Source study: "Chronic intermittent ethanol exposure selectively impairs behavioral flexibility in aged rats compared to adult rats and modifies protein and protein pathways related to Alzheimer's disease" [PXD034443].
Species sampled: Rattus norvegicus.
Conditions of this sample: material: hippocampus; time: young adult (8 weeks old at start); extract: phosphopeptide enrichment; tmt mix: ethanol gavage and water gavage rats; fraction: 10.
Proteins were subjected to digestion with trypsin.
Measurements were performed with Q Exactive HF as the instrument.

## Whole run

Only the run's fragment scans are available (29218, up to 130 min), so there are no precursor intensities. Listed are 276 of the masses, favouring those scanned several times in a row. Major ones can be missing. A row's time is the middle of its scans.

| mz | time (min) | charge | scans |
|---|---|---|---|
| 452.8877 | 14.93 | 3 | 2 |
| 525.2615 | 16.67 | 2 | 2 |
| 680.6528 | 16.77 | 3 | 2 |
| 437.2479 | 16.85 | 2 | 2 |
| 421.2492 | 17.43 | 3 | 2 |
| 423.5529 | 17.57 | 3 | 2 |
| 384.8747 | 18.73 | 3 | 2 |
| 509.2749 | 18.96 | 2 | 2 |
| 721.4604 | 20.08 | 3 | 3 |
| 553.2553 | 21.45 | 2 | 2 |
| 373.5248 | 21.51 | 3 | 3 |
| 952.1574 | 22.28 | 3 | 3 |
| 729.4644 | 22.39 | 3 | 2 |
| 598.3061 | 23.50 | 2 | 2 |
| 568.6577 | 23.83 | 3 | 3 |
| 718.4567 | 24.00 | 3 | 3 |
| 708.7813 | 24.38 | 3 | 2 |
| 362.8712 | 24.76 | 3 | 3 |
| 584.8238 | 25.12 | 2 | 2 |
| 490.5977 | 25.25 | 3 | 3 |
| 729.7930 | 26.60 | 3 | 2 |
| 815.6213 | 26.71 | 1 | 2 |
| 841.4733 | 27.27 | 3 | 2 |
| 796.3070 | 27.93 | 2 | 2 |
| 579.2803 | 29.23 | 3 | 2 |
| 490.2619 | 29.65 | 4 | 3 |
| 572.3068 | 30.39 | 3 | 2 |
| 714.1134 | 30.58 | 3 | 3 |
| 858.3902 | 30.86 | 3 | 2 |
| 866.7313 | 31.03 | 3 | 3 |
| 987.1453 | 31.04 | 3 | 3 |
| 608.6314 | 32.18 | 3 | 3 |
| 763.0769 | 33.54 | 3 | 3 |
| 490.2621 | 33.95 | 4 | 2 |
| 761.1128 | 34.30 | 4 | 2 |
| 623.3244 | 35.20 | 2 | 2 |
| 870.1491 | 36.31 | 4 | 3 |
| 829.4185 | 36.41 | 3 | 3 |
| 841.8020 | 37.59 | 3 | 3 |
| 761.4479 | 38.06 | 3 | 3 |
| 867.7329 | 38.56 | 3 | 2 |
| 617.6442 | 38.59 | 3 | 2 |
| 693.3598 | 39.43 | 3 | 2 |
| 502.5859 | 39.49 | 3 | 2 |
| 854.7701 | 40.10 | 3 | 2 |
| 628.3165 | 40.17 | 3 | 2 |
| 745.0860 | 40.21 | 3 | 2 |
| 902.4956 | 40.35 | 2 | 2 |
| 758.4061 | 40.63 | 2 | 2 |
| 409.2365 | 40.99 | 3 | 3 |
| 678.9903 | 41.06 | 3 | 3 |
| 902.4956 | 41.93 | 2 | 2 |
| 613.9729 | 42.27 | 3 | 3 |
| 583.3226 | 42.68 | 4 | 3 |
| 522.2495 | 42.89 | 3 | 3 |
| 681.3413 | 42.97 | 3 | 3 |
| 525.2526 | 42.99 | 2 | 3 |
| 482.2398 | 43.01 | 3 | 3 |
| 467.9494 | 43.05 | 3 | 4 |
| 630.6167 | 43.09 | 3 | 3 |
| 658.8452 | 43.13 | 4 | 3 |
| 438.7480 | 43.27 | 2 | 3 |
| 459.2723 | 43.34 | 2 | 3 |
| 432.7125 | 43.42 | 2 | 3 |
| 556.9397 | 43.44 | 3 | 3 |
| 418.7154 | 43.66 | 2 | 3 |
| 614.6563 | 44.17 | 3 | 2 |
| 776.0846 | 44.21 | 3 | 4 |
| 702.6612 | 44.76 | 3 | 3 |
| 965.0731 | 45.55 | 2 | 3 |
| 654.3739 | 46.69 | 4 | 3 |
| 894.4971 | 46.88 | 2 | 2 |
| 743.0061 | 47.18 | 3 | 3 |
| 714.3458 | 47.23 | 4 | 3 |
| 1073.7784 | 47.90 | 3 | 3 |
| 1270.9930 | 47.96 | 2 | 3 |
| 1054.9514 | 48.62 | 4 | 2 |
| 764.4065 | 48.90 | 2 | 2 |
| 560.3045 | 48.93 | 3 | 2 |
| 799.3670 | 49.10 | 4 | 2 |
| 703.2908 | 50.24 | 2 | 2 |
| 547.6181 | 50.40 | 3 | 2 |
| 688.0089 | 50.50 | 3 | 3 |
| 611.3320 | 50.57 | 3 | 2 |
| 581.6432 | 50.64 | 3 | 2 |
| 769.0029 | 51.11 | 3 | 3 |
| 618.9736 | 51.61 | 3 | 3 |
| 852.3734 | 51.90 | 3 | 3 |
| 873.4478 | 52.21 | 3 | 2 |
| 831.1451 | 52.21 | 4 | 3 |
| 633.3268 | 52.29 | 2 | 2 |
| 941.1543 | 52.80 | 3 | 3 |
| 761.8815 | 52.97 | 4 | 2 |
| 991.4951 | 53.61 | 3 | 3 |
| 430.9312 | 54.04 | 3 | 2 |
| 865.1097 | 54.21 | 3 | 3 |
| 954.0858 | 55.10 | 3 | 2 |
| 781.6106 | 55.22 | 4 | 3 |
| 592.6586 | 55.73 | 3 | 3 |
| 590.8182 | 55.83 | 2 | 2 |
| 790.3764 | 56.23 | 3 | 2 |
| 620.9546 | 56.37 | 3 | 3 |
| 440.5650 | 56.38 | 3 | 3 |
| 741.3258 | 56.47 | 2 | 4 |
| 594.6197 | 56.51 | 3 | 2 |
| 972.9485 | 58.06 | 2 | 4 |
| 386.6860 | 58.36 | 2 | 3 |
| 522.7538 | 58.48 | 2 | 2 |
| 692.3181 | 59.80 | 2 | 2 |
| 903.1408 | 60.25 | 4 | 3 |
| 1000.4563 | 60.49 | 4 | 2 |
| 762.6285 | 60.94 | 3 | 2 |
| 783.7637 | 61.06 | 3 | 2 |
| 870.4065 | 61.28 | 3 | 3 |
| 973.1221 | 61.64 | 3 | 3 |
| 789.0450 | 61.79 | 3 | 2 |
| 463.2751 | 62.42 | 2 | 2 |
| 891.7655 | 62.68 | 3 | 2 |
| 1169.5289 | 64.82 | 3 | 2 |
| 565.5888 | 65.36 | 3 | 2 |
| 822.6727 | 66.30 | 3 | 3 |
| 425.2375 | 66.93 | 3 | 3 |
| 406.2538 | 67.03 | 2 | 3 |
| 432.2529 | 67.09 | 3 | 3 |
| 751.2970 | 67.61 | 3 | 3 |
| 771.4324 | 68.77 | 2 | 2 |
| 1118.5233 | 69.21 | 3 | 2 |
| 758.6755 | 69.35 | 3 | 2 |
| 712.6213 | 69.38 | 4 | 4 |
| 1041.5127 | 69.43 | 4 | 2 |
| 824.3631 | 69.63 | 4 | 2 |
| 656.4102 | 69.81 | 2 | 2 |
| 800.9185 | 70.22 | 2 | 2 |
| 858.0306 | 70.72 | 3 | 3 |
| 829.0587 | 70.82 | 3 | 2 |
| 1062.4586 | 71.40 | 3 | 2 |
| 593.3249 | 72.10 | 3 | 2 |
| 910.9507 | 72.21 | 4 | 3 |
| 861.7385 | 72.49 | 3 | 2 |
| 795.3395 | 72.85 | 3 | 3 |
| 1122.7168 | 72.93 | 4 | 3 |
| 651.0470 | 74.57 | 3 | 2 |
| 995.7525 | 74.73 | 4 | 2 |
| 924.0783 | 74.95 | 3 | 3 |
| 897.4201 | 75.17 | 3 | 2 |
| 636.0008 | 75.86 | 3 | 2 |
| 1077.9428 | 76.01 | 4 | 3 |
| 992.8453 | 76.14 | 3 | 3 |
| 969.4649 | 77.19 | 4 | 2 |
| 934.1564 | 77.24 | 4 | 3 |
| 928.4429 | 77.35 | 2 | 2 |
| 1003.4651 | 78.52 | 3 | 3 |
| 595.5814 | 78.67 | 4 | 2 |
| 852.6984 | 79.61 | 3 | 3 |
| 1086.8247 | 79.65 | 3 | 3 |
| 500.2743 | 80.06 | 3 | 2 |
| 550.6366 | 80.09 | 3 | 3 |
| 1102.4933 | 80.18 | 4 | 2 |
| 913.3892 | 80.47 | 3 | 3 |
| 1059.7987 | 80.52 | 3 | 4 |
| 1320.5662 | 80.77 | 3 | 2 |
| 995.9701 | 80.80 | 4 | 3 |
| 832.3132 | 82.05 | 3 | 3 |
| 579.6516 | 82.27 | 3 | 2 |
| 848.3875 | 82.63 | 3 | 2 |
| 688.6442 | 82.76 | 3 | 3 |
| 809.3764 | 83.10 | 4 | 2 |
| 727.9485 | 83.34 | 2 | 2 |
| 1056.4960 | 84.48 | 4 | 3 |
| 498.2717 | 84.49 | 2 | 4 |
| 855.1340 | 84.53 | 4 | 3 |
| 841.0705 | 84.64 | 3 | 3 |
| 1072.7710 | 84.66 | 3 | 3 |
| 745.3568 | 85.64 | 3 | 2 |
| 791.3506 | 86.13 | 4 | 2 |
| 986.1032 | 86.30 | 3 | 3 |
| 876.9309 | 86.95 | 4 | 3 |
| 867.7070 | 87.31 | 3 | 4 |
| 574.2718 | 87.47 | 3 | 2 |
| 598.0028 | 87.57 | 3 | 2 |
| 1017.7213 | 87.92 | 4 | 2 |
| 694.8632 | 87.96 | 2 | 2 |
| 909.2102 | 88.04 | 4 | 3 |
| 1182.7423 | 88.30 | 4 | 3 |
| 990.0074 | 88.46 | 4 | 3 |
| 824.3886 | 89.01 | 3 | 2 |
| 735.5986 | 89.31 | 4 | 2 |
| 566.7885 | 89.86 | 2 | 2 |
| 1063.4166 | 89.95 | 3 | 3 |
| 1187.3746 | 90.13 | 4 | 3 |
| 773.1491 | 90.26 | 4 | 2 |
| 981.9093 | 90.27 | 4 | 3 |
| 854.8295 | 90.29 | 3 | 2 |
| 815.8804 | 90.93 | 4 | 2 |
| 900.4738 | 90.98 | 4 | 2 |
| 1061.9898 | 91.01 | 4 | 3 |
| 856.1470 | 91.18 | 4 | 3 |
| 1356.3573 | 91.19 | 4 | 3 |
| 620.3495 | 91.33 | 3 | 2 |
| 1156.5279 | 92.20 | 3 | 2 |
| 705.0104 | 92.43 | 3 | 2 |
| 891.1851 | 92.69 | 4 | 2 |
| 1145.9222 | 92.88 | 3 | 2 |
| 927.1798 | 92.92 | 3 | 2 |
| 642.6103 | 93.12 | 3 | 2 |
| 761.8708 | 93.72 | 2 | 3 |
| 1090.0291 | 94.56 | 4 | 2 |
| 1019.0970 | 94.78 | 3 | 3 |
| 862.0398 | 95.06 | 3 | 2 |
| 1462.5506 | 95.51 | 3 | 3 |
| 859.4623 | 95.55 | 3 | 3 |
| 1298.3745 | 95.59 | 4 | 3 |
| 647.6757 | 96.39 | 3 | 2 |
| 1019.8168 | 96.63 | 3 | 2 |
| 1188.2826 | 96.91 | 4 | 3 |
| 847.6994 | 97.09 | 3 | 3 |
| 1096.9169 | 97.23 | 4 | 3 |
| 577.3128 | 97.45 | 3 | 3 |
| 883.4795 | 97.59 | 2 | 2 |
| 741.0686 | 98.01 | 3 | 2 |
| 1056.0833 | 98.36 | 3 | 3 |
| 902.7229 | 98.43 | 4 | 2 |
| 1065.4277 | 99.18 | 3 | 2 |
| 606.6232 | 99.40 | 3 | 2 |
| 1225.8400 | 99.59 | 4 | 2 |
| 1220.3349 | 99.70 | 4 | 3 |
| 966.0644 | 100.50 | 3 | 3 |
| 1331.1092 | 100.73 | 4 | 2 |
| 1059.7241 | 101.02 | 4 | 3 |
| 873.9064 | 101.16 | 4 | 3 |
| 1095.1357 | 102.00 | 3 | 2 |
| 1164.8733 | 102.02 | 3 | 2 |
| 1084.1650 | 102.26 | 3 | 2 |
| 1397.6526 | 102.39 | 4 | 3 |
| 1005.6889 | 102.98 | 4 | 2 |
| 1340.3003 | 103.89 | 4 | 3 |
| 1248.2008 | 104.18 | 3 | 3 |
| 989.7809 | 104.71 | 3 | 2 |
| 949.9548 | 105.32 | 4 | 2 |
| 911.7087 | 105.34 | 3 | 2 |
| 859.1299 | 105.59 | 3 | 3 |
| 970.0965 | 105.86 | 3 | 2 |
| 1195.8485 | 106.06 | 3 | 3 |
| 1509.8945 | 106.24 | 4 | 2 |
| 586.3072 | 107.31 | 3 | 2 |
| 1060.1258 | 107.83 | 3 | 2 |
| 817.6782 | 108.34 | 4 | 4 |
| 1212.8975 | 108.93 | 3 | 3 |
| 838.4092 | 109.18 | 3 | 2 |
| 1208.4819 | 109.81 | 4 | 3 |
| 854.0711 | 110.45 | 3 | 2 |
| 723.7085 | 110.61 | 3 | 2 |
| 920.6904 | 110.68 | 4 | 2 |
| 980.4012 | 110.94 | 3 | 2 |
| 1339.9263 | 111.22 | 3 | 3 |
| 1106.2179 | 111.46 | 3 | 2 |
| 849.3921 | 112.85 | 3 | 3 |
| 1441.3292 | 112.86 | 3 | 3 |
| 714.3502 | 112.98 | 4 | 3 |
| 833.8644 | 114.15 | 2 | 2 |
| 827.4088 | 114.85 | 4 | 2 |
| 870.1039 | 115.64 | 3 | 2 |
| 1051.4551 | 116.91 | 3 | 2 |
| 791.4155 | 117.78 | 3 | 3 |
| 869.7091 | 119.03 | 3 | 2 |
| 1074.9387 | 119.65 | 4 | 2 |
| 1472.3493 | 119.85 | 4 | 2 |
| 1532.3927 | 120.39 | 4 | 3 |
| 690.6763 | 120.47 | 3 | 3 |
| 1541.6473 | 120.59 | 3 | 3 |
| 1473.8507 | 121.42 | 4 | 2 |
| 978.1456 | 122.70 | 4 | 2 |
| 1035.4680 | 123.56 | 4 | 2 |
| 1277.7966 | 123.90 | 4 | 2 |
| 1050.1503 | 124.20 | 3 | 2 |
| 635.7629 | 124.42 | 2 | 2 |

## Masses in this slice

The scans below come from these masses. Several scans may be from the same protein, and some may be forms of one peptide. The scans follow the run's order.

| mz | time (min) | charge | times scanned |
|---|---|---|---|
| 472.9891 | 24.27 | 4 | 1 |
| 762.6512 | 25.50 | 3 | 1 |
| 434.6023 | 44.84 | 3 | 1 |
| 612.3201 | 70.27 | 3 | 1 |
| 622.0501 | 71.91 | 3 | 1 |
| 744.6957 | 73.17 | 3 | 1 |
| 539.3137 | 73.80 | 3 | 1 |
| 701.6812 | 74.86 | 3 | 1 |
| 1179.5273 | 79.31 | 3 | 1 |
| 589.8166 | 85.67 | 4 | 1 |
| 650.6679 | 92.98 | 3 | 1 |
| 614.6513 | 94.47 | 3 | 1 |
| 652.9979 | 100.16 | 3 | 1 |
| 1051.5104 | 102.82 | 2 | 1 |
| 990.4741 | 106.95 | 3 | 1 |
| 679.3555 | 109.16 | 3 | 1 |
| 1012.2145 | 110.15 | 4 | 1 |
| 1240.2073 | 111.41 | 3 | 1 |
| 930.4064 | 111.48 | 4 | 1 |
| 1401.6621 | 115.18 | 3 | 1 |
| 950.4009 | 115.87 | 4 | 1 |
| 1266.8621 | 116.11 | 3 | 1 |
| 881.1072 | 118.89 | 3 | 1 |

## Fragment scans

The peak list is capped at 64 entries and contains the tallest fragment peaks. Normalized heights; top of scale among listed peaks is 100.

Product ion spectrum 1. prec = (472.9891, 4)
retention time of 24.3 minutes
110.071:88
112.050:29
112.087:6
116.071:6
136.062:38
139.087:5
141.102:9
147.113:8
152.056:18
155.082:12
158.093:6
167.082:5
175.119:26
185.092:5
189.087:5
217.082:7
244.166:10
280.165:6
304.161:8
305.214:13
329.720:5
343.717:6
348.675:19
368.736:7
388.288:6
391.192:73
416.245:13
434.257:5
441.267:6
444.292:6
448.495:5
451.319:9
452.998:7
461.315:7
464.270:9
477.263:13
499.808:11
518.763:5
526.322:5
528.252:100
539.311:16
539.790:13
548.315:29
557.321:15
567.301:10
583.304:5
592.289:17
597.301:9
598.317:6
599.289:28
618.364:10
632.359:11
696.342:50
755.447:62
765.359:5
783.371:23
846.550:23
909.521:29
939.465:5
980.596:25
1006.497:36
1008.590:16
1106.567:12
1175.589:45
Ion assignments:
175.12 y1
304.16 y2
391.19 y3
528.25 y4
599.29 y5
696.34 y6
348.68 y6^2+
783.37 y7
939.47 y9
518.76 y10^2+
461.32 b1
343.72 b3^2+
1106.57 b7
597.30 b8^2+
158.09 y1-NH3
765.36 y7-H2O
755.45 b4-H3PO4
909.52 b6-H3PO4
1008.59 b7-H3PO4
1175.59 b8-H2O
548.32 b8-H3PO4^2+
632.36 b10-H3PO4^2+
448.50 precursor-H3PO4^4+
155.08 PG internal
167.08 SP-H2O internal
185.09 SP internal
189.09 SE-CO internal
217.08 SE internal
110.07 imm. H
112.09 imm. R-NH3
305.21 intact tag
Interpretation: (+304.21)-RPQS(+79.97)PGVSPAHSER
Match probability: 99%
Other contenders: none
Protein: Spen family transcriptional repressor (Spen, F1M816)

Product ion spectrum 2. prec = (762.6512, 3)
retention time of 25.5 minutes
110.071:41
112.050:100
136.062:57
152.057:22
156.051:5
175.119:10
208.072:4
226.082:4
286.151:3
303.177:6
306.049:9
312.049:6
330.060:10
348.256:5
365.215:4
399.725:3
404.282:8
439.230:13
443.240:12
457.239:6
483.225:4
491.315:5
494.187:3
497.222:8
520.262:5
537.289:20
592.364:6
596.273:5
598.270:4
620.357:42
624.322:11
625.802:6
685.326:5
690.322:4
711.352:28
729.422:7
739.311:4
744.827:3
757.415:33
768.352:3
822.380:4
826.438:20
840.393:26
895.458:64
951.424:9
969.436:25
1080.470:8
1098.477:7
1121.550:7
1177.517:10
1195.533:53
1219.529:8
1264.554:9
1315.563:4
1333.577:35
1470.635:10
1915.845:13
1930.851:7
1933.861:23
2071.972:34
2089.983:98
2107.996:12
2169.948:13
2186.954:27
Ion assignments:
175.12 y1
303.18 y2
537.29 y4
624.32 y5
711.35 y6
840.39 y7
969.44 y8
1098.48 y9
1195.53 y10
598.27 y10^2+
404.28 b1
491.32 b2
620.36 b3
757.42 b4
286.15 y2-NH3
520.26 y4-NH3
822.38 y7-H2O
951.42 y8-H2O
1080.47 y9-H2O
1177.52 y10-H2O
1264.55 y11-H3PO4
826.44 b5-H3PO4
497.22 b6-H3PO4^2+
1219.53 b8-H3PO4
739.31 b10-H3PO4^2+
592.36 a3
729.42 a4
110.07 imm. H
Interpretation: (+304.21)-VSEHS(+79.97)S(+79.97)PEEESSPHQR
Match probability: 99%
Other contenders: none
Protein: Protein phosphatase 1 regulatory subunit 1B (Ppp1r1b, Q6J4I0)

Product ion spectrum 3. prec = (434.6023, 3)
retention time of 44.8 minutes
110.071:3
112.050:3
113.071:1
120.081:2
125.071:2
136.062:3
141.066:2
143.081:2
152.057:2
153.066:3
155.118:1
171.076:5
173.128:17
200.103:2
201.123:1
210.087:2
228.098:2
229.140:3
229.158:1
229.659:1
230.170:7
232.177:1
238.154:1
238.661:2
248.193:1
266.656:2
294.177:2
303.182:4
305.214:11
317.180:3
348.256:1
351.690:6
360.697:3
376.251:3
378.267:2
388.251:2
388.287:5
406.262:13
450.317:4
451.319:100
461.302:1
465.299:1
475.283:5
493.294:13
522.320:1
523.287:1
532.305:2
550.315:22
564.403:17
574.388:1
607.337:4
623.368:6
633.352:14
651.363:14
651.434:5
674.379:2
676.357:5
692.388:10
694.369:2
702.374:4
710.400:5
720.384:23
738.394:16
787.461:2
Ion assignments:
451.32 y1
564.40 y2
651.43 y3
406.26 b1
493.29 b2
550.32 b3
651.36 b4
738.39 b5
475.28 b2-H2O
532.31 b3-H2O
633.35 b4-H2O
720.38 b5-H2O
378.27 a1
465.30 a2
522.32 a3
623.37 a4
710.40 a5
173.13 SI-CO internal
201.12 SI internal
305.21 intact tag
Interpretation: (+304.21)-TSGTSIK(+304.21)
Match probability: 50%
Other contenders: (+304.21)-TSGTSLK(+304.21), probability 50%
I/L variants: identical fragment masses.
Protein: ATP synthase F(1) complex subunit epsilon, mitochondrial (Atp5f1e, P29418)

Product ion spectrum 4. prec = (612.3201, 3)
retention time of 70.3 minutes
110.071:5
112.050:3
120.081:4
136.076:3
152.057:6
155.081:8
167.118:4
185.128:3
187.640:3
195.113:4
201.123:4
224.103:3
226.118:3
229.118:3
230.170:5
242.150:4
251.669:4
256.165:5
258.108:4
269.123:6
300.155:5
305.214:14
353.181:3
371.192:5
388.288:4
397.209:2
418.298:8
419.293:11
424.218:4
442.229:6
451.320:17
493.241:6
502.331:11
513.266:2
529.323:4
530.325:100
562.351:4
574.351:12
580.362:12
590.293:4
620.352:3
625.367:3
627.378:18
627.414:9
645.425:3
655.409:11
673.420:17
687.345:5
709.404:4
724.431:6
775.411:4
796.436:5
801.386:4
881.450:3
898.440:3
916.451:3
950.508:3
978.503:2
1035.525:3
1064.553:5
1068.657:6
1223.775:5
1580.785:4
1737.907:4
Ion assignments:
451.32 y1
580.36 y2
709.40 y3
796.44 y4
1064.55 y7
418.30 b1
562.35 y2-H2O
574.35 b3-H3PO4
673.42 b4-H3PO4
305.21 intact tag
Interpretation: (+304.21)-ISS(+79.97)VPGNSEEK(+304.21)
Match probability: 65%
Other contenders: (+304.21)-IS(+79.97)SVPGNSEEK(+304.21), probability 35%
Positional isomers that this scan does not fully resolve.
Protein: G protein-activated inward rectifier potassium channel 1 (Kcnj3, P63251)

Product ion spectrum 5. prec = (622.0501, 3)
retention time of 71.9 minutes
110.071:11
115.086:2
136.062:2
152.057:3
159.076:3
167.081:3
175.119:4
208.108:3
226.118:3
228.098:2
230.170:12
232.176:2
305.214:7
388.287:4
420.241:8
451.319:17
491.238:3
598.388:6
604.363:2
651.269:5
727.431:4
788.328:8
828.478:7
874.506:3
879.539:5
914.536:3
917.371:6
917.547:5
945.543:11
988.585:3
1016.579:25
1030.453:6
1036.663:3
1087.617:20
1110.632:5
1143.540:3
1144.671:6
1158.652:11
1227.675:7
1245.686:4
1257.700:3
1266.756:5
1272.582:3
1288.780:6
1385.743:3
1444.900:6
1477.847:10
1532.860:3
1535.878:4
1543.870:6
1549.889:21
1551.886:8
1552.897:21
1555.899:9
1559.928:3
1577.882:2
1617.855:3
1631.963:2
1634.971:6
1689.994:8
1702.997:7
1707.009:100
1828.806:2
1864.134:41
Ion assignments:
451.32 y1
598.39 y2
727.43 y3
828.48 y4
1444.90 y7
420.24 b1
604.36 b3
1036.66 b4
1266.76 b6
1864.13 precursor
305.21 intact tag
Interpretation: (+304.21)-DALK(+304.21)TEFK(+304.21)
Match probability: 90%
Other contenders: none
Protein: ATP synthase F(1) complex subunit epsilon, mitochondrial (Atp5f1e, P29418)

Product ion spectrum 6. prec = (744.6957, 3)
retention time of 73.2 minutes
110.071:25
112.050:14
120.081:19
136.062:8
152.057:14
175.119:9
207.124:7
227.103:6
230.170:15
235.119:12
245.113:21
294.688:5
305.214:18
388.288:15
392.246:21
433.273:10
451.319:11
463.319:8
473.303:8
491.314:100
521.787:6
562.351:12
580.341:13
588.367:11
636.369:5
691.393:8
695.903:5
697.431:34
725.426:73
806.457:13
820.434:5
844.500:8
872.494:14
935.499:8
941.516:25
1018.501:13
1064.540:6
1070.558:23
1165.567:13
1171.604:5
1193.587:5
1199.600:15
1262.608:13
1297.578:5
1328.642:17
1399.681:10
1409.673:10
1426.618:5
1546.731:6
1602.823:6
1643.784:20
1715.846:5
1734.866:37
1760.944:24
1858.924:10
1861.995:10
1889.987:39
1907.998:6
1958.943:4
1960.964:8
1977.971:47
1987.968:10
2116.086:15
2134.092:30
Ion assignments:
245.11 y2
806.46 y4
935.50 y5
1064.54 y6
1193.59 y7
392.25 b1
491.31 b2
588.37 b3
725.43 b4
872.49 b5
1297.58 b8
1426.62 b9
1858.92 b10
1987.97 b11
227.10 y2-H2O
1262.61 y8-H3PO4
1409.67 y9-H3PO4
1546.73 y10-H3PO4
1643.78 y11-H3PO4
473.30 b2-H2O
941.52 b6-H3PO4
1070.56 b7-H3PO4
1199.60 b8-H3PO4
1328.64 b9-H3PO4
1760.94 b10-H3PO4
1889.99 b11-H3PO4
463.32 a2
697.43 a4
844.50 a5
207.12 PH-CO internal
235.12 PH internal
562.35 EK(+304.21) internal
691.39 EEK(+304.21) internal
820.43 EEEK(+304.21) internal
110.07 imm. H
120.08 imm. F
305.21 intact tag
Interpretation: (+304.21)-SVPHFS(+79.97)EEEK(+304.21)EPE
Match probability: 99%
Other contenders: none
Protein: Neuroendocrine protein 7B2 (Scg5, P27682)

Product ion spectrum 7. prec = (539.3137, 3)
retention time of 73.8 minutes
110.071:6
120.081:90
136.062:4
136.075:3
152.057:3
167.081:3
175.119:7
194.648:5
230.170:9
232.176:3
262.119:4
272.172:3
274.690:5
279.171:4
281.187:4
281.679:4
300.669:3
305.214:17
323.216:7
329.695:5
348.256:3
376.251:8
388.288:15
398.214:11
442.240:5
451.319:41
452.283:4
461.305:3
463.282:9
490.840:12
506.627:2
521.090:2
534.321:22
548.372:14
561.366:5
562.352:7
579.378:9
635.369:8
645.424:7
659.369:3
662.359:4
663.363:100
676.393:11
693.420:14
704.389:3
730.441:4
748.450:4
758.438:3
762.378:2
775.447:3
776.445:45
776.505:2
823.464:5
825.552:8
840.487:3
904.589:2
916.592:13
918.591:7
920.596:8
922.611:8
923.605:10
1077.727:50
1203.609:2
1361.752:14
Ion assignments:
451.32 y1
579.38 y2
693.42 y3
840.49 y4
376.25 b1
463.28 b2
534.32 b3
663.36 b4
776.45 b5
561.37 y2-H2O
562.35 y2-NH3
281.68 y2-NH3^2+
676.39 y3-NH3
823.46 y4-NH3
758.44 b5-H2O
348.26 a1
635.37 a4
748.45 a5
262.12 FN internal
120.08 imm. F
305.21 intact tag
Interpretation: (+304.21)-ASAELFNQK(+304.21)
Match probability: 99%
Other contenders: none
Protein: Hydroxymethylglutaryl-CoA synthase, cytoplasmic (Hmgcs1, P17425)

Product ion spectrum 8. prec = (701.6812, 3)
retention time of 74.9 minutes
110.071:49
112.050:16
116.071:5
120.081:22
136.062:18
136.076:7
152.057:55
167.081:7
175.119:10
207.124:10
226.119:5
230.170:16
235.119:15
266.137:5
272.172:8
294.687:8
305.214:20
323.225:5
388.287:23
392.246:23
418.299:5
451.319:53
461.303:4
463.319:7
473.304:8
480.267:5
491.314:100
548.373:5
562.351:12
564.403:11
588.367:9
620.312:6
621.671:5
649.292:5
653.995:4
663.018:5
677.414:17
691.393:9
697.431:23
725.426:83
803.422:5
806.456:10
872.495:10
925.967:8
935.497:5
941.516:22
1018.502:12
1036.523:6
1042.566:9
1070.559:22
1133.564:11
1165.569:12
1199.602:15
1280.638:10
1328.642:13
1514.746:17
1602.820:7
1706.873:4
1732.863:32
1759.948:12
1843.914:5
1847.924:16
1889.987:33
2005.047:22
Against scan 6, the neutral mass is about 129.04 Da lighter. Shared peaks include that scan's b1, b2, b3, b4 and b5. Shifted by that mass: that scan's y2 to 116.07 (y1 here), y4 to 677.41 (y3 here), y5 to 806.46 (y4 here), y6 to 935.50 (y5 here).
Ion assignments:
116.07 y1
677.41 y3
806.46 y4
935.50 y5
392.25 b1
491.31 b2
588.37 b3
725.43 b4
872.50 b5
649.29 b8^2+
1133.56 y7-H3PO4
1280.64 y8-H3PO4
1514.75 y10-H3PO4
473.30 b2-H2O
941.52 b6-H3PO4
1070.56 b7-H3PO4
1199.60 b8-H3PO4
1328.64 b9-H3PO4
1889.99 b11-H3PO4
463.32 a2
697.43 a4
207.12 PH-CO internal
235.12 PH internal
562.35 EK(+304.21) internal
691.39 EEK(+304.21) internal
110.07 imm. H
120.08 imm. F
305.21 intact tag
Interpretation: (+304.21)-SVPHFS(+79.97)EEEK(+304.21)EP
Match probability: 98%
Other contenders: none
Protein: Neuroendocrine protein 7B2 (Scg5, P27682)

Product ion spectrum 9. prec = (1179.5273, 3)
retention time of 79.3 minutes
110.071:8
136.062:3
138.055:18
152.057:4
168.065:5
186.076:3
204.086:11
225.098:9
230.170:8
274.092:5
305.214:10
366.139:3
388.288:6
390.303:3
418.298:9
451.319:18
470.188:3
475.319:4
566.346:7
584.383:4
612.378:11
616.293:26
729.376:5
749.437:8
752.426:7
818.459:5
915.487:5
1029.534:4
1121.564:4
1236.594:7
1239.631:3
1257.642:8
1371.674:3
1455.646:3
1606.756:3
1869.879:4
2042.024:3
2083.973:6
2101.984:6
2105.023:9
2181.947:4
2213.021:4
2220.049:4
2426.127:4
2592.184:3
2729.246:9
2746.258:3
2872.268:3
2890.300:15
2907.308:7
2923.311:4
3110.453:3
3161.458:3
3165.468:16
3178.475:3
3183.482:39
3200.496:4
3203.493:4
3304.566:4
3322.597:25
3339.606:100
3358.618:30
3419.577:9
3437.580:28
Ion assignments:
451.32 y1
566.35 y2
752.43 y3
915.49 y4
1029.53 y5
1257.64 y7
418.30 b1
475.32 b2
612.38 b3
749.44 b4
1239.63 y7-H2O
2105.02 y15-H3PO4
2220.05 y16-H3PO4
818.46 b5-H3PO4
1121.56 b8-H3PO4
1236.59 b9-H3PO4
2181.95 b17-H3PO4
390.30 a1
584.38 a3
110.07 imm. H
305.21 intact tag
Interpretation: (+304.21)-IGHHS(+79.97)TSDDSSAYRS(+79.97)VDEVNYWDK(+304.21)
Match probability: 25%
Other contenders: (+304.21)-IGHHS(+79.97)TSDDS(+79.97)SAYRSVDEVNYWDK(+304.21), probability 20%; (+304.21)-IGHHS(+79.97)TSDDSS(+79.97)AYRSVDEVNYWDK(+304.21), probability 20%; (+304.21)-IGHHSTS(+79.97)DDSSAYRS(+79.97)VDEVNYWDK(+304.21), probability 10%
Positional isomers that this scan does not fully resolve.
Protein: 2-oxoisovalerate dehydrogenase subunit alpha, mitochondrial (Bckdha, P11960), if the peptide is right

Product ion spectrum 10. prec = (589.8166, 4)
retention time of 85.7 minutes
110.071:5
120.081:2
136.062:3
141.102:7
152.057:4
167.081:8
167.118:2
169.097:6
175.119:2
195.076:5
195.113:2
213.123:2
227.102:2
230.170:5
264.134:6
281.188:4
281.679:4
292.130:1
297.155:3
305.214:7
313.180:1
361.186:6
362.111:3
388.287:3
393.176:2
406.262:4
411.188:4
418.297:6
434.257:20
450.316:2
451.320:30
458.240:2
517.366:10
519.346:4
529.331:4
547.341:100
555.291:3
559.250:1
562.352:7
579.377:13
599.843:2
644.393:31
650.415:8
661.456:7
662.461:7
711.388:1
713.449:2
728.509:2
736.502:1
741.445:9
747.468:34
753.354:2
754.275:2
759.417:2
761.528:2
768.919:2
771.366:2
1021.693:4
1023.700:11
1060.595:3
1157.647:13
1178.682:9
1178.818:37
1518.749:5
Ion assignments:
451.32 y1
579.38 y2
650.42 y3
747.47 y4
1060.60 y7
1157.65 y8
1518.75 y11
434.26 b1
547.34 b2
644.39 b3
741.45 b4
562.35 y2-NH3
281.68 y2-NH3^2+
759.42 y12-H3PO4^2+
529.33 b2-H2O
406.26 a1
519.35 a2
713.45 a4
141.10 PA-CO internal
167.12 PP-CO internal
169.10 PA internal
195.11 PP internal
227.10 EP internal
297.16 PAQ internal
362.11 PPS(+79.97) internal
411.19 PPSE internal
305.21 intact tag
Interpretation: (+304.21)-ELPPPPPS(+79.97)PPSEPAQK(+304.21)
Match probability: 99%
Other contenders: none
Protein: protein-tyrosine-phosphatase (Ptpn5, A0A0G2QC31)

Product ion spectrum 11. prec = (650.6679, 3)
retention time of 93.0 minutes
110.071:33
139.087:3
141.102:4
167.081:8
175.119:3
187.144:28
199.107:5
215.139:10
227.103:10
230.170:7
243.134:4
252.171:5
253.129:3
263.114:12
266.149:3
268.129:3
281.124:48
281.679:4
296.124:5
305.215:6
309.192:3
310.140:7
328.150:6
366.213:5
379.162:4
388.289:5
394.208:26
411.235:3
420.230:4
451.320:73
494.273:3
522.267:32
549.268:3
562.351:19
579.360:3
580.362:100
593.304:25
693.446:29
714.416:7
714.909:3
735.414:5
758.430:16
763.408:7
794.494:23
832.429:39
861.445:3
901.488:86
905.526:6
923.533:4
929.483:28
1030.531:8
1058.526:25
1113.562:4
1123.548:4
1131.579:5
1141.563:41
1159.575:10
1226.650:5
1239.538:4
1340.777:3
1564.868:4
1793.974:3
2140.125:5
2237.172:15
Ion assignments:
451.32 y1
580.36 y2
693.45 y3
794.49 y4
923.53 y5
281.12 b2
394.21 b3
522.27 b4
593.30 b5
763.41 b7
562.35 y2-H2O
281.68 y2-H2O^2+
905.53 y5-H2O
263.11 b2-H2O
832.43 b8-H3PO4
929.48 b9-H3PO4
1058.53 b10-H3PO4
1159.58 b11-H3PO4
1239.54 b11-H2O
253.13 a2
366.21 a3
494.27 a4
735.41 a7
187.14 TL-CO internal
199.11 PE-CO internal
215.14 TL internal
227.10 PE internal
243.13 LE internal
310.14 PET-H2O internal
328.15 PET internal
110.07 imm. H
305.22 intact tag
Interpretation: (+42.01)-THLQAGLS(+79.97)PETLEK(+304.21)
Match probability: 99%
Other contenders: none
Protein: Clavesin-2 (Clvs2, A6JUQ6)

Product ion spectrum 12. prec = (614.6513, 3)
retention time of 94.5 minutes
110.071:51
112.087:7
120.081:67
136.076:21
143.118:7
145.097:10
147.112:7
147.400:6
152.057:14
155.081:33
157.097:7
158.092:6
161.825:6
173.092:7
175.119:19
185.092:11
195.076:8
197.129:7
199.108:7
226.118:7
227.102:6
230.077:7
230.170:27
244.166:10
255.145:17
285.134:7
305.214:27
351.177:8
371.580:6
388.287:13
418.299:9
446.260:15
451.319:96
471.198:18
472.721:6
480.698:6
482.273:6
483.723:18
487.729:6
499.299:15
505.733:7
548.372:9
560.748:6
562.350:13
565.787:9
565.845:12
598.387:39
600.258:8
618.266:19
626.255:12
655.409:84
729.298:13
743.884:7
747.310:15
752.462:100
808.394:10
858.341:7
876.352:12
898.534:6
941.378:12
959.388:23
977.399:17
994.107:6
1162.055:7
Ion assignments: none
Interpretation: no peptide assigned

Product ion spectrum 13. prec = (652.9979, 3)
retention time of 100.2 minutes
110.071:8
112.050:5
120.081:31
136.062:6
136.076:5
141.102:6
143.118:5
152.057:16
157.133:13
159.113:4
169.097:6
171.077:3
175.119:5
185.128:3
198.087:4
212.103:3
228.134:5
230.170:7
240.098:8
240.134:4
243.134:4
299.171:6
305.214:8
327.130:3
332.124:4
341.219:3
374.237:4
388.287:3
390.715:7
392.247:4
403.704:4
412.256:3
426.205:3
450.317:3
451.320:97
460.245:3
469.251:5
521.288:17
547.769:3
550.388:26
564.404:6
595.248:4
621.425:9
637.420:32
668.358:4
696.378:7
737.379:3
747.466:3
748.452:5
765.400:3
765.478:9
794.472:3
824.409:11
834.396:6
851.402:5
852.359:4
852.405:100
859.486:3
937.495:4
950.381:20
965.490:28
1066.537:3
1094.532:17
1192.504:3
Ion assignments:
451.32 y1
550.39 y2
637.42 y3
765.48 y4
392.25 b1
521.29 b2
668.36 b3
950.38 b5
1192.50 b7
747.47 y4-H2O
748.45 y4-NH3
374.24 y4-H2O^2+
737.38 b4-H3PO4
852.41 b5-H3PO4
965.49 b6-H3PO4
1094.53 b7-H3PO4
243.13 LE internal
120.08 imm. F
305.21 intact tag
Interpretation: (+304.21)-SEFS(+79.97)DLEQSVK(+304.21)
Match probability: 99%
Other contenders: none
Protein: Semaphorin-4D (Sema4d, A0A8I6G5Q1)

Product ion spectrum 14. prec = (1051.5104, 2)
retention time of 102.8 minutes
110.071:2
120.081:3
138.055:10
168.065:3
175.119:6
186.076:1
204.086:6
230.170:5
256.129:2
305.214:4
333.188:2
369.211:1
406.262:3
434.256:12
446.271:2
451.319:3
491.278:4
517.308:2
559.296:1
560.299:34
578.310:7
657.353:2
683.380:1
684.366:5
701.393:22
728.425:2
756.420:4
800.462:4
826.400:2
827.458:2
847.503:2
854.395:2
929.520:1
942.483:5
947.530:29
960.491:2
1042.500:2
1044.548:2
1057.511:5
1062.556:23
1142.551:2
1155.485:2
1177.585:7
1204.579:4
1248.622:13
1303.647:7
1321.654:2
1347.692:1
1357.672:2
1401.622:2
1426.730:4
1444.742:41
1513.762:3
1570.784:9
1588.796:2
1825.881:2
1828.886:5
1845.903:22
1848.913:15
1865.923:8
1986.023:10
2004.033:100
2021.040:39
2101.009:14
Ion assignments:
175.12 y1
333.19 y3
446.27 y4
517.31 y5
701.39 y7
800.46 y8
947.53 y9
1062.56 y10
1177.59 y11
1248.62 y12
1347.69 y13
1444.74 y14
434.26 b1
491.28 b2
854.40 b5
1155.49 b8
1401.62 b10
683.38 y7-H2O
684.37 y7-NH3
929.52 y9-H2O
1044.55 y10-H2O
1426.73 y14-H2O
1513.76 y15-H3PO4
1570.78 y16-H3PO4
560.30 b3-H3PO4
657.35 b4-H3PO4
756.42 b5-H3PO4
827.46 b6-H3PO4
942.48 b7-H3PO4
1057.51 b8-H3PO4
1204.58 b9-H3PO4
1303.65 b10-H3PO4
406.26 a1
826.40 a5
1042.50 precursor-H2O^2+
256.13 PSA internal
369.21 PSAL internal
120.08 imm. F
305.21 intact tag
Interpretation: (+304.21)-EGS(+79.97)PVADDFVPSALGTR
Match probability: 99%
Other contenders: none
Protein: EEF1A lysine methyltransferase 2 (Eef1akmt2, A0A8I5ZLB6)

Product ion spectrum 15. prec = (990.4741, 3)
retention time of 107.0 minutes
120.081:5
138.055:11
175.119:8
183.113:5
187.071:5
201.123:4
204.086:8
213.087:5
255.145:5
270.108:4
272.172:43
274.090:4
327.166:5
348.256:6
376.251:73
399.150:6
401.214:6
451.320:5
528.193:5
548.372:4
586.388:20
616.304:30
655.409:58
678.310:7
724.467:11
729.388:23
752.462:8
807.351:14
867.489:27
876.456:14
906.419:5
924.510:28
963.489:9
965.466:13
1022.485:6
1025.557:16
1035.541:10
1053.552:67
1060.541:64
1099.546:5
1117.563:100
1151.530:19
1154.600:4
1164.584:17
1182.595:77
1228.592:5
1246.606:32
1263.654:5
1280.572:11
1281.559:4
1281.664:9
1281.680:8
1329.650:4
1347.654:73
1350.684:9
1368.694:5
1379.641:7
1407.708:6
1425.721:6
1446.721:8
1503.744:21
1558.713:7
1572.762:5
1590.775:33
Ion assignments:
175.12 y1
272.17 y2
401.21 y3
616.30 y5
729.39 y6
876.46 y7
963.49 y8
1060.54 y9
1117.56 y10
1246.61 y11
1347.65 y12
1446.72 y13
1503.74 y14
1590.78 y15
376.25 b1
586.39 b3
965.47 b6
1022.49 b7
1151.53 b8
1280.57 b9
1379.64 b10
255.15 y2-NH3
1099.55 y10-H2O
1228.59 y11-H2O
1329.65 y12-H2O
1572.76 y15-H2O
655.41 b4-H3PO4
752.46 b5-H3PO4
867.49 b6-H3PO4
924.51 b7-H3PO4
1053.55 b8-H3PO4
1182.60 b9-H3PO4
1281.66 b10-H3PO4
1368.69 b11-H3PO4
1425.72 b12-H3PO4
348.26 a1
183.11 VT-H2O internal
187.07 GE internal
201.12 VT internal
213.09 PD internal
270.11 PDG internal
399.15 PDGE internal
528.19 PDGEE internal
120.08 imm. F
Interpretation: (+304.21)-APLS(+79.97)PDGEEVSGVTEGPSFLSQEPR
Match probability: 99%
Other contenders: none
Protein: Calcineurin-binding protein cabin-1 (Cabin1, O88480)

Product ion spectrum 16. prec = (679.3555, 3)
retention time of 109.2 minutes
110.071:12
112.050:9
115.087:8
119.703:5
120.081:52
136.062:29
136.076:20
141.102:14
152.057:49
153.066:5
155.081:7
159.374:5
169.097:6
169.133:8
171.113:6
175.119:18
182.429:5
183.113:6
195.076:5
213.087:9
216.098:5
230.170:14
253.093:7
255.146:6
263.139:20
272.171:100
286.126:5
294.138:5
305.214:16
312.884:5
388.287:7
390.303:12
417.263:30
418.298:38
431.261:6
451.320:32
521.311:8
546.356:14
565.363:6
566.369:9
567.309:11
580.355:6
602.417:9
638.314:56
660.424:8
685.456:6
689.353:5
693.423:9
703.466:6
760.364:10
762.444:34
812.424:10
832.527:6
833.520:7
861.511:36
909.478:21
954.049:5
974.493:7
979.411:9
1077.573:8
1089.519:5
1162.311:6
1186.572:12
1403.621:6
Ion assignments:
175.12 y1
272.17 y2
812.42 y7
909.48 y8
1077.57 y10
418.30 b1
546.36 b2
693.42 b3
255.15 y2-NH3
762.44 b4-H3PO4
861.51 b5-H3PO4
390.30 a1
638.31 PPSQLD internal
120.08 imm. F
305.21 intact tag
Interpretation: (+304.21)-IQFS(+79.97)VPAPPSQLDPR
Match probability: 95%
Other contenders: none
Protein: Protein phosphatase 1 regulatory subunit 1B (Ppp1r1b, Q6J4I0)

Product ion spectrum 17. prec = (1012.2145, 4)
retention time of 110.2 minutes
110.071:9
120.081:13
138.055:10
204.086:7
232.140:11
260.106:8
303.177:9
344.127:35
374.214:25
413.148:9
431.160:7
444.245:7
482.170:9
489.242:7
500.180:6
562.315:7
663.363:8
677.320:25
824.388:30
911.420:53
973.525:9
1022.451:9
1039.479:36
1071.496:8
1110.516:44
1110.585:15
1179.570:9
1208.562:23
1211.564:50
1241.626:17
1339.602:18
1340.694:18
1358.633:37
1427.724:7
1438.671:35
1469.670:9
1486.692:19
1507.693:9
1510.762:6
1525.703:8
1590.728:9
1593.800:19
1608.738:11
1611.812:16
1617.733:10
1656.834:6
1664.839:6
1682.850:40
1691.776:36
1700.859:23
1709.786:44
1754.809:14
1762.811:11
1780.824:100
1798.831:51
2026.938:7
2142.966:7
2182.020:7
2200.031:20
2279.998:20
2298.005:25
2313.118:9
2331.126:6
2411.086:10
Ion assignments:
232.14 y2
303.18 y3
374.21 y4
489.24 y5
677.32 y7
824.39 y8
911.42 y9
1039.48 y10
1110.52 y11
1211.56 y12
1358.63 y13
1486.69 y14
1617.73 y15
1071.50 b7
1208.56 b8
1339.60 b9
1438.67 b10
1525.70 b11
1798.83 b14
2026.94 b16
1022.45 y10-NH3
1469.67 y14-NH3
562.32 b3-H3PO4
663.36 b4-H3PO4
973.53 b7-H3PO4
1110.59 b8-H3PO4
1241.63 b9-H3PO4
1340.69 b10-H3PO4
1427.72 b11-H3PO4
1507.69 b11-H2O
1608.74 b12-H2O
1709.79 b13-H2O
1700.86 b14-H3PO4
1780.82 b14-H2O
2298.01 b19-H2O
2331.13 b20-H3PO4
2411.09 b20-H2O
260.11 MQ internal
344.13 PMD internal
431.16 PMDS internal
110.07 imm. H
120.08 imm. F
Interpretation: (+304.21)-STS(+79.97)TPNVHMVSTTAPMDSSLMQFTAQSFSTDAAGR
Match probability: 35%
Other contenders: (+304.21)-STST(+79.97)PNVHMVSTTAPMDSSLMQFTAQSFSTDAAGR, probability 30%; (+304.21)-ST(+79.97)STPNVHMVSTTAPMDSSLMQFTAQSFSTDAAGR, probability 20%; (+304.21)-S(+79.97)TSTPNVHMVSTTAPMDSSLMQFTAQSFSTDAAGR, probability 15%
Positional isomers that this scan does not fully resolve.
Protein: Serine/threonine-protein kinase A-Raf (Araf, P14056)

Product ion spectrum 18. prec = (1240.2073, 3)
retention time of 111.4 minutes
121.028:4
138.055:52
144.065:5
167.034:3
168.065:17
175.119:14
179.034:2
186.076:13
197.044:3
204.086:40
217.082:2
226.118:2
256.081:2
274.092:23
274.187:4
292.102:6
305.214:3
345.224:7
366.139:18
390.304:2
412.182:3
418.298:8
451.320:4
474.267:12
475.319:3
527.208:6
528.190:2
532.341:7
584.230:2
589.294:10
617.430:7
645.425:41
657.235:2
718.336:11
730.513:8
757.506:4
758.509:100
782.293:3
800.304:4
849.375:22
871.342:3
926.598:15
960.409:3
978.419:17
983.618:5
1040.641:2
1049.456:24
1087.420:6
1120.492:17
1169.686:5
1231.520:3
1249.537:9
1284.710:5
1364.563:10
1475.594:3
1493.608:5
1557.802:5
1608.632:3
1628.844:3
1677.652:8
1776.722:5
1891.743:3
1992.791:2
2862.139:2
Ion assignments:
175.12 y1
274.19 y2
345.22 y3
474.27 y4
589.29 y5
718.34 y6
849.38 y7
978.42 y8
1049.46 y9
1120.49 y10
1249.54 y11
1364.56 y12
1493.61 y13
1608.63 y14
418.30 b1
475.32 b2
532.34 b3
645.43 b4
758.51 b5
926.60 b7
983.62 b8
1040.64 b9
1169.69 b10
1284.71 b11
1557.80 b14
1628.84 b15
960.41 y8-H2O
1231.52 y11-H2O
1475.59 y13-H2O
1677.65 y15-H3PO4
1776.72 y16-H3PO4
1891.74 y17-H3PO4
1992.79 y18-H3PO4
390.30 a1
617.43 a4
730.51 a5
217.08 SE internal
226.12 PAG internal
412.18 PAGGE internal
527.21 PAGGEN(+0.98) internal
305.21 intact tag
Interpretation: (+304.21)-LGGLLPAGGEN(+0.98)GSEATDVS(+79.97)DEDEAAEMEDEAVR
Match probability: 90%
Other contenders: none
Protein: Phosphoinositide phospholipase C (Plcd1, A0A8I5Y0I7)

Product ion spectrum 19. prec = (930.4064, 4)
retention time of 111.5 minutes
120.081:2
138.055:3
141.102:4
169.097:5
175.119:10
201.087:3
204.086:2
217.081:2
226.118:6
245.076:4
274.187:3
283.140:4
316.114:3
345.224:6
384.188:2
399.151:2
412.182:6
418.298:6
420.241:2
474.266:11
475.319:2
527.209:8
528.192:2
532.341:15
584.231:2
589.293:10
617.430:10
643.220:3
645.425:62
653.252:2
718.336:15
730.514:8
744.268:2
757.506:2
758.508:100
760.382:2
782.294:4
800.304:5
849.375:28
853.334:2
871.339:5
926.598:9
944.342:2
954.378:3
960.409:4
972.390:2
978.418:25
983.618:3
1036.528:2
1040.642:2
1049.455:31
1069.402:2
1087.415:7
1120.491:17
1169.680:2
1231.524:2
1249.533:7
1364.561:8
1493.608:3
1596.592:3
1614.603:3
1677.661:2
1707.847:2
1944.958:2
Same neutral mass as scan 18, in a different charge state and at about the same time. A modification may sit on another residue here, which would move the fragments between the two sites. The peaks in common include scan 18's y6, y7, y8, y9, y10, y11, y12 and y13.
Ion assignments:
175.12 y1
274.19 y2
345.22 y3
474.27 y4
589.29 y5
718.34 y6
849.38 y7
978.42 y8
1049.46 y9
1120.49 y10
1249.53 y11
1364.56 y12
1493.61 y13
418.30 b1
475.32 b2
532.34 b3
645.43 b4
758.51 b5
926.60 b7
983.62 b8
1040.64 b9
1169.68 b10
960.41 y8-H2O
1231.52 y11-H2O
1677.66 y15-H2O
617.43 a4
730.51 a5
141.10 PA-CO internal
169.10 PA internal
201.09 EA internal
217.08 TD internal
226.12 PAG internal
245.08 EN(+0.98) internal
283.14 PAGG internal
316.11 DEA internal
412.18 PAGGE internal
527.21 PAGGEN(+0.98) internal
Interpretation: (+304.21)-LGGLLPAGGEN(+0.98)GS(+79.97)EATDVSDEDEAAEMEDEAVR
Match probability: 85%
Other contenders: none
Protein: Phosphoinositide phospholipase C (Plcd1, A0A8I5Y0I7)

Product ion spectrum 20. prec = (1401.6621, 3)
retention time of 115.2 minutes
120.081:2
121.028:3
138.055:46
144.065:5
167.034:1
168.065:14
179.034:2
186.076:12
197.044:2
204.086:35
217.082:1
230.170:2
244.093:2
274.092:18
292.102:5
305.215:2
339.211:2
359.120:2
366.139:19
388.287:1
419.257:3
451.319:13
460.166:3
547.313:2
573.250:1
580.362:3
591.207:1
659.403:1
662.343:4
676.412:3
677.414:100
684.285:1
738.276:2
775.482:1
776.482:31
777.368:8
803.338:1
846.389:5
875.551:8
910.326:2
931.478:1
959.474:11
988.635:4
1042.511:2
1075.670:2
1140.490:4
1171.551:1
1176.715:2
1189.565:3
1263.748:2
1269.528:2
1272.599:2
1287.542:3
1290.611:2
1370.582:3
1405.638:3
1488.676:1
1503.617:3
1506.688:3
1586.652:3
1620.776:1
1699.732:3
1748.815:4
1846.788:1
Ion assignments:
451.32 y1
580.36 y2
677.41 y3
339.21 y3^2+
776.48 y4
875.55 y5
988.64 y6
1075.67 y7
1176.72 y8
1263.75 y9
419.26 b1
547.31 b2
662.34 b3
777.37 b4
1287.54 b8
1503.62 b10
1846.79 b13
659.40 y3-H2O
846.39 b5-H3PO4
959.47 b6-H3PO4
1140.49 b7-H2O
1189.57 b8-H3PO4
1269.53 b8-H2O
1290.61 b9-H3PO4
1370.58 b9-H2O
1405.64 b10-H3PO4
1506.69 b11-H3PO4
1586.65 b11-H2O
1699.73 b12-H2O
1748.82 b13-H3PO4
217.08 TD internal
244.09 QD internal
359.12 QDD internal
460.17 TDQD internal
120.08 imm. F
305.22 intact tag
Interpretation: (+304.21)-NQDDS(+79.97)LTETDTLEITDQDMFGDASTSLVVPEK(+304.21)
Match probability: 99%
Other contenders: none
Protein: Phosphofurin acidic cluster sorting protein 1 (Pacs1, O88588)

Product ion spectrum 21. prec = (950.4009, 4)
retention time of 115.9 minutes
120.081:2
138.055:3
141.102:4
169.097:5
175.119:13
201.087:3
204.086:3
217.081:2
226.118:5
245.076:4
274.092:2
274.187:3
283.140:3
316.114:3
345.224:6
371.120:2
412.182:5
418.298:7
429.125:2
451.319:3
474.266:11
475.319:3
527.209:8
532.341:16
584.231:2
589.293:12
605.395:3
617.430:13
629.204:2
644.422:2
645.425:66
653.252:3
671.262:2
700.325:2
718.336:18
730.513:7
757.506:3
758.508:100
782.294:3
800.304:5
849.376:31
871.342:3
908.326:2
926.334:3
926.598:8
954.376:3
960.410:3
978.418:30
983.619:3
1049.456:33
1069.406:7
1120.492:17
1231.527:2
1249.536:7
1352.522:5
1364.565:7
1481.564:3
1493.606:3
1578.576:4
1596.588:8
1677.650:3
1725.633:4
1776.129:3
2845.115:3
Against scan 18, the neutral mass is about 79.97 Da heavier. Recurring here: that scan's y6, y7, y8, y9, y10, y11, y12 and y13.
Ion assignments:
175.12 y1
274.19 y2
345.22 y3
474.27 y4
589.29 y5
718.34 y6
849.38 y7
978.42 y8
1049.46 y9
1120.49 y10
1249.54 y11
1364.57 y12
1493.61 y13
418.30 b1
475.32 b2
532.34 b3
645.43 b4
758.51 b5
926.60 b7
983.62 b8
700.33 y6-H2O
960.41 y8-H2O
1231.53 y11-H2O
1677.65 y15-H2O
617.43 a4
730.51 a5
141.10 PA-CO internal
169.10 PA internal
201.09 EA internal
217.08 EN(+0.98)-CO internal
226.12 PAG internal
245.08 EN(+0.98) internal
283.14 PAGG internal
316.11 DEA internal
412.18 PAGGE internal
527.21 PAGGEN(+0.98) internal
Interpretation: (+304.21)-LGGLLPAGGEN(+0.98)GS(+79.97)EAT(+79.97)DVSDEDEAAEMEDEAVR
Match probability: 70%
Other contenders: (+304.21)-LGGLLPAGGENGS(+79.97)EATDVS(+79.97)DEDEAAEMEDEAVR at M+1, probability 10%; (+304.21)-LGGLLPAGGENGSEAT(+79.97)DVS(+79.97)DEDEAAEMEDEAVR at M+1, probability 5%
Protein: Phosphoinositide phospholipase C (Plcd1, A0A8I5Y0I7)

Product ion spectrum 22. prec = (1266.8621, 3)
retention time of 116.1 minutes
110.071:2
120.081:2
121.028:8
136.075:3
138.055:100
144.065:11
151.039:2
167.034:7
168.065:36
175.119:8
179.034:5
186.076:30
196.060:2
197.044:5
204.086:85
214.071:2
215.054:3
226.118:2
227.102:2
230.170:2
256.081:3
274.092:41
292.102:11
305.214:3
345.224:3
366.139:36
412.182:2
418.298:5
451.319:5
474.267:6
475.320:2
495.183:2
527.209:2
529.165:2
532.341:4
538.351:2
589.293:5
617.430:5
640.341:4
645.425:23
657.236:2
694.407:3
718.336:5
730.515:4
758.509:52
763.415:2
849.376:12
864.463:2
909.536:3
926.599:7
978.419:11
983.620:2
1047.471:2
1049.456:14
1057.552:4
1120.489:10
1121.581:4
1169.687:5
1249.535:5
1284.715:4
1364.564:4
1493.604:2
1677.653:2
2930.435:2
Against scan 18, the neutral mass is about 79.96 Da heavier. The peaks in common include that scan's y6, y7, y8, y9, y10, y11, y12 and y13.
Ion assignments:
175.12 y1
345.22 y3
474.27 y4
589.29 y5
718.34 y6
849.38 y7
978.42 y8
1049.46 y9
1120.49 y10
1249.54 y11
1364.56 y12
1493.60 y13
418.30 b1
475.32 b2
532.34 b3
645.43 b4
758.51 b5
926.60 b7
983.62 b8
1169.69 b10
1284.72 b11
1677.65 y15-H2O
617.43 a4
730.52 a5
226.12 PAG internal
412.18 PAGGE internal
527.21 PAGGEN(+0.98) internal
305.21 intact tag
Interpretation: (+304.21)-LGGLLPAGGEN(+0.98)GS(+79.97)EAT(+79.97)DVSDEDEAAEMEDEAVR
Match probability: 90%
Other contenders: none
Protein: Phosphoinositide phospholipase C (Plcd1, A0A8I5Y0I7)

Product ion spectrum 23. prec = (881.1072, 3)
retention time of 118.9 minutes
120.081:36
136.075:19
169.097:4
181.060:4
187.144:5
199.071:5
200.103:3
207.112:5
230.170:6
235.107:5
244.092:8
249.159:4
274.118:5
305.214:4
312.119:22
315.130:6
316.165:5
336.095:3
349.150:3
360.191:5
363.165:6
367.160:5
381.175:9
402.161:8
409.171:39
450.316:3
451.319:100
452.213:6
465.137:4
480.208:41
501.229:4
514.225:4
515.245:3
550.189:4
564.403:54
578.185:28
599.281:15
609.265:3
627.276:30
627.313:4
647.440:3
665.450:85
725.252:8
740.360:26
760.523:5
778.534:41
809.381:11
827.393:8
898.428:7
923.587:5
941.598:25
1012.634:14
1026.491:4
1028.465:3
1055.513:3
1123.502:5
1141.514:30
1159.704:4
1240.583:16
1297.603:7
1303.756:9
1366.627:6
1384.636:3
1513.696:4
Ion assignments:
451.32 y1
564.40 y2
665.45 y3
778.53 y4
941.60 y5
1012.63 y6
1159.70 y7
1303.76 y9
578.19 b5
725.25 b6
647.44 y3-H2O
760.52 y4-H2O
923.59 y5-H2O
312.12 b3-H3PO4
409.17 b4-H3PO4
480.21 b5-H3PO4
627.28 b6-H3PO4
740.36 b7-H3PO4
827.39 b8-H3PO4
898.43 b9-H3PO4
1026.49 b10-H3PO4
1141.51 b11-H3PO4
1240.58 b12-H3PO4
1297.60 b13-H3PO4
1384.64 b14-H3PO4
550.19 a5
169.10 PA internal
200.10 AQ internal
207.11 SF-CO internal
235.11 SF internal
244.09 QD internal
315.13 AQD internal
316.17 PAF internal
336.10 S(+79.97)PA internal
363.17 GSFA internal
402.16 SAQD internal
465.14 ES(+79.97)PA internal
120.08 imm. F
136.08 imm. Y
305.21 intact tag
Interpretation: (+42.01)-AES(+79.97)PAFLSAQDVGSFAYLTIK(+304.21)
Match probability: 99%
Other contenders: none
Protein: Damage-control phosphatase ARMT1 (Armt1, Q6AYT5)

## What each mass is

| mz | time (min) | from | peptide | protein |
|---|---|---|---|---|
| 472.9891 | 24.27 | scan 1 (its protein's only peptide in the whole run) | (+304.21)-RPQS(+79.97)PGVSPAHSER | Spen (rests on one peptide) |
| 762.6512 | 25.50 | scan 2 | (+304.21)-VSEHS(+79.97)S(+79.97)PEEESSPHQR | Ppp1r1b |
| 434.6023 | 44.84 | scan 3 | (+304.21)-TSGTSIK(+304.21) (I or L uncertain) | Atp5f1e |
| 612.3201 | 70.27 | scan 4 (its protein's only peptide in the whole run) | (+304.21)-ISS(+79.97)VPGNSEEK(+304.21) (site uncertain) | Kcnj3 (rests on one peptide) |
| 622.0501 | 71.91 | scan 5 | (+304.21)-DALK(+304.21)TEFK(+304.21) | Atp5f1e |
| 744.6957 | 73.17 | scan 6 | (+304.21)-SVPHFS(+79.97)EEEK(+304.21)EPE | Scg5 |
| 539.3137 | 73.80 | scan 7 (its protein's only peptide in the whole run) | (+304.21)-ASAELFNQK(+304.21) | Hmgcs1 (rests on one peptide) |
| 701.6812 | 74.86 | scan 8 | (+304.21)-SVPHFS(+79.97)EEEK(+304.21)EP | Scg5 |
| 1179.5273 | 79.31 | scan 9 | (+304.21)-IGHHS(+79.97)TSDDSSAYRS(+79.97)VDEVNYWDK(+304.21) (only a guess) | Bckdha, if the peptide is right |
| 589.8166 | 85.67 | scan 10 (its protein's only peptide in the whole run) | (+304.21)-ELPPPPPS(+79.97)PPSEPAQK(+304.21) | Ptpn5 (rests on one peptide) |
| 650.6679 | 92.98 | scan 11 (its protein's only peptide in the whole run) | (+42.01)-THLQAGLS(+79.97)PETLEK(+304.21) | Clvs2 (rests on one peptide) |
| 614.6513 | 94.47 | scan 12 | unknown | - |
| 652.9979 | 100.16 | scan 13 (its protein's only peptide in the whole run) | (+304.21)-SEFS(+79.97)DLEQSVK(+304.21) | Sema4d (rests on one peptide) |
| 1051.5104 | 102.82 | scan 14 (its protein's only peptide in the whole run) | (+304.21)-EGS(+79.97)PVADDFVPSALGTR | Eef1akmt2 (rests on one peptide) |
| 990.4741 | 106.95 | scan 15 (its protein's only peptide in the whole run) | (+304.21)-APLS(+79.97)PDGEEVSGVTEGPSFLSQEPR | Cabin1 (rests on one peptide) |
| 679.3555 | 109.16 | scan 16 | (+304.21)-IQFS(+79.97)VPAPPSQLDPR | Ppp1r1b |
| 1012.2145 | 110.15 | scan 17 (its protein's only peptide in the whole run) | (+304.21)-STS(+79.97)TPNVHMVSTTAPMDSSLMQFTAQSFSTDAAGR (site uncertain) | Araf (rests on one peptide) |
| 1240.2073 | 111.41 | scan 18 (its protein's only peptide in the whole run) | (+304.21)-LGGLLPAGGEN(+0.98)GSEATDVS(+79.97)DEDEAAEMEDEAVR | Plcd1 (rests on one peptide) |
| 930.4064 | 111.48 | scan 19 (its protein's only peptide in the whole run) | (+304.21)-LGGLLPAGGEN(+0.98)GS(+79.97)EATDVSDEDEAAEMEDEAVR | Plcd1 (rests on one peptide) |
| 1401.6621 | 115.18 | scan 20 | (+304.21)-NQDDS(+79.97)LTETDTLEITDQDMFGDASTSLVVPEK(+304.21) | Pacs1 |
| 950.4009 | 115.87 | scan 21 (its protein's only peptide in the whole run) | (+304.21)-LGGLLPAGGEN(+0.98)GS(+79.97)EAT(+79.97)DVSDEDEAAEMEDEAVR (modification uncertain) | Plcd1 (rests on one peptide) |
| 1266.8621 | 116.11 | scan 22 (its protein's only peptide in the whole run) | (+304.21)-LGGLLPAGGEN(+0.98)GS(+79.97)EAT(+79.97)DVSDEDEAAEMEDEAVR | Plcd1 (rests on one peptide) |
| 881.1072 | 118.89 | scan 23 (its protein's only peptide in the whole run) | (+42.01)-AES(+79.97)PAFLSAQDVGSFAYLTIK(+304.21) | Armt1 (rests on one peptide) |

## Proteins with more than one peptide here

- Scans 2 and 16: 2 peptides of Protein phosphatase 1 regulatory subunit 1B (Ppp1r1b, Q6J4I0). These scans cover residues 9-23 and 41-56 of its 205 residues.
- Scans 3 and 5: 2 peptides of ATP synthase F(1) complex subunit epsilon, mitochondrial (Atp5f1e, P29418). These scans cover residues 25-32 and 38-44 of its 51 residues.
- Scans 6 and 8: 2 peptides of Neuroendocrine protein 7B2 (Scg5, P27682). These scans cover residues 198-210 of its 210 residues.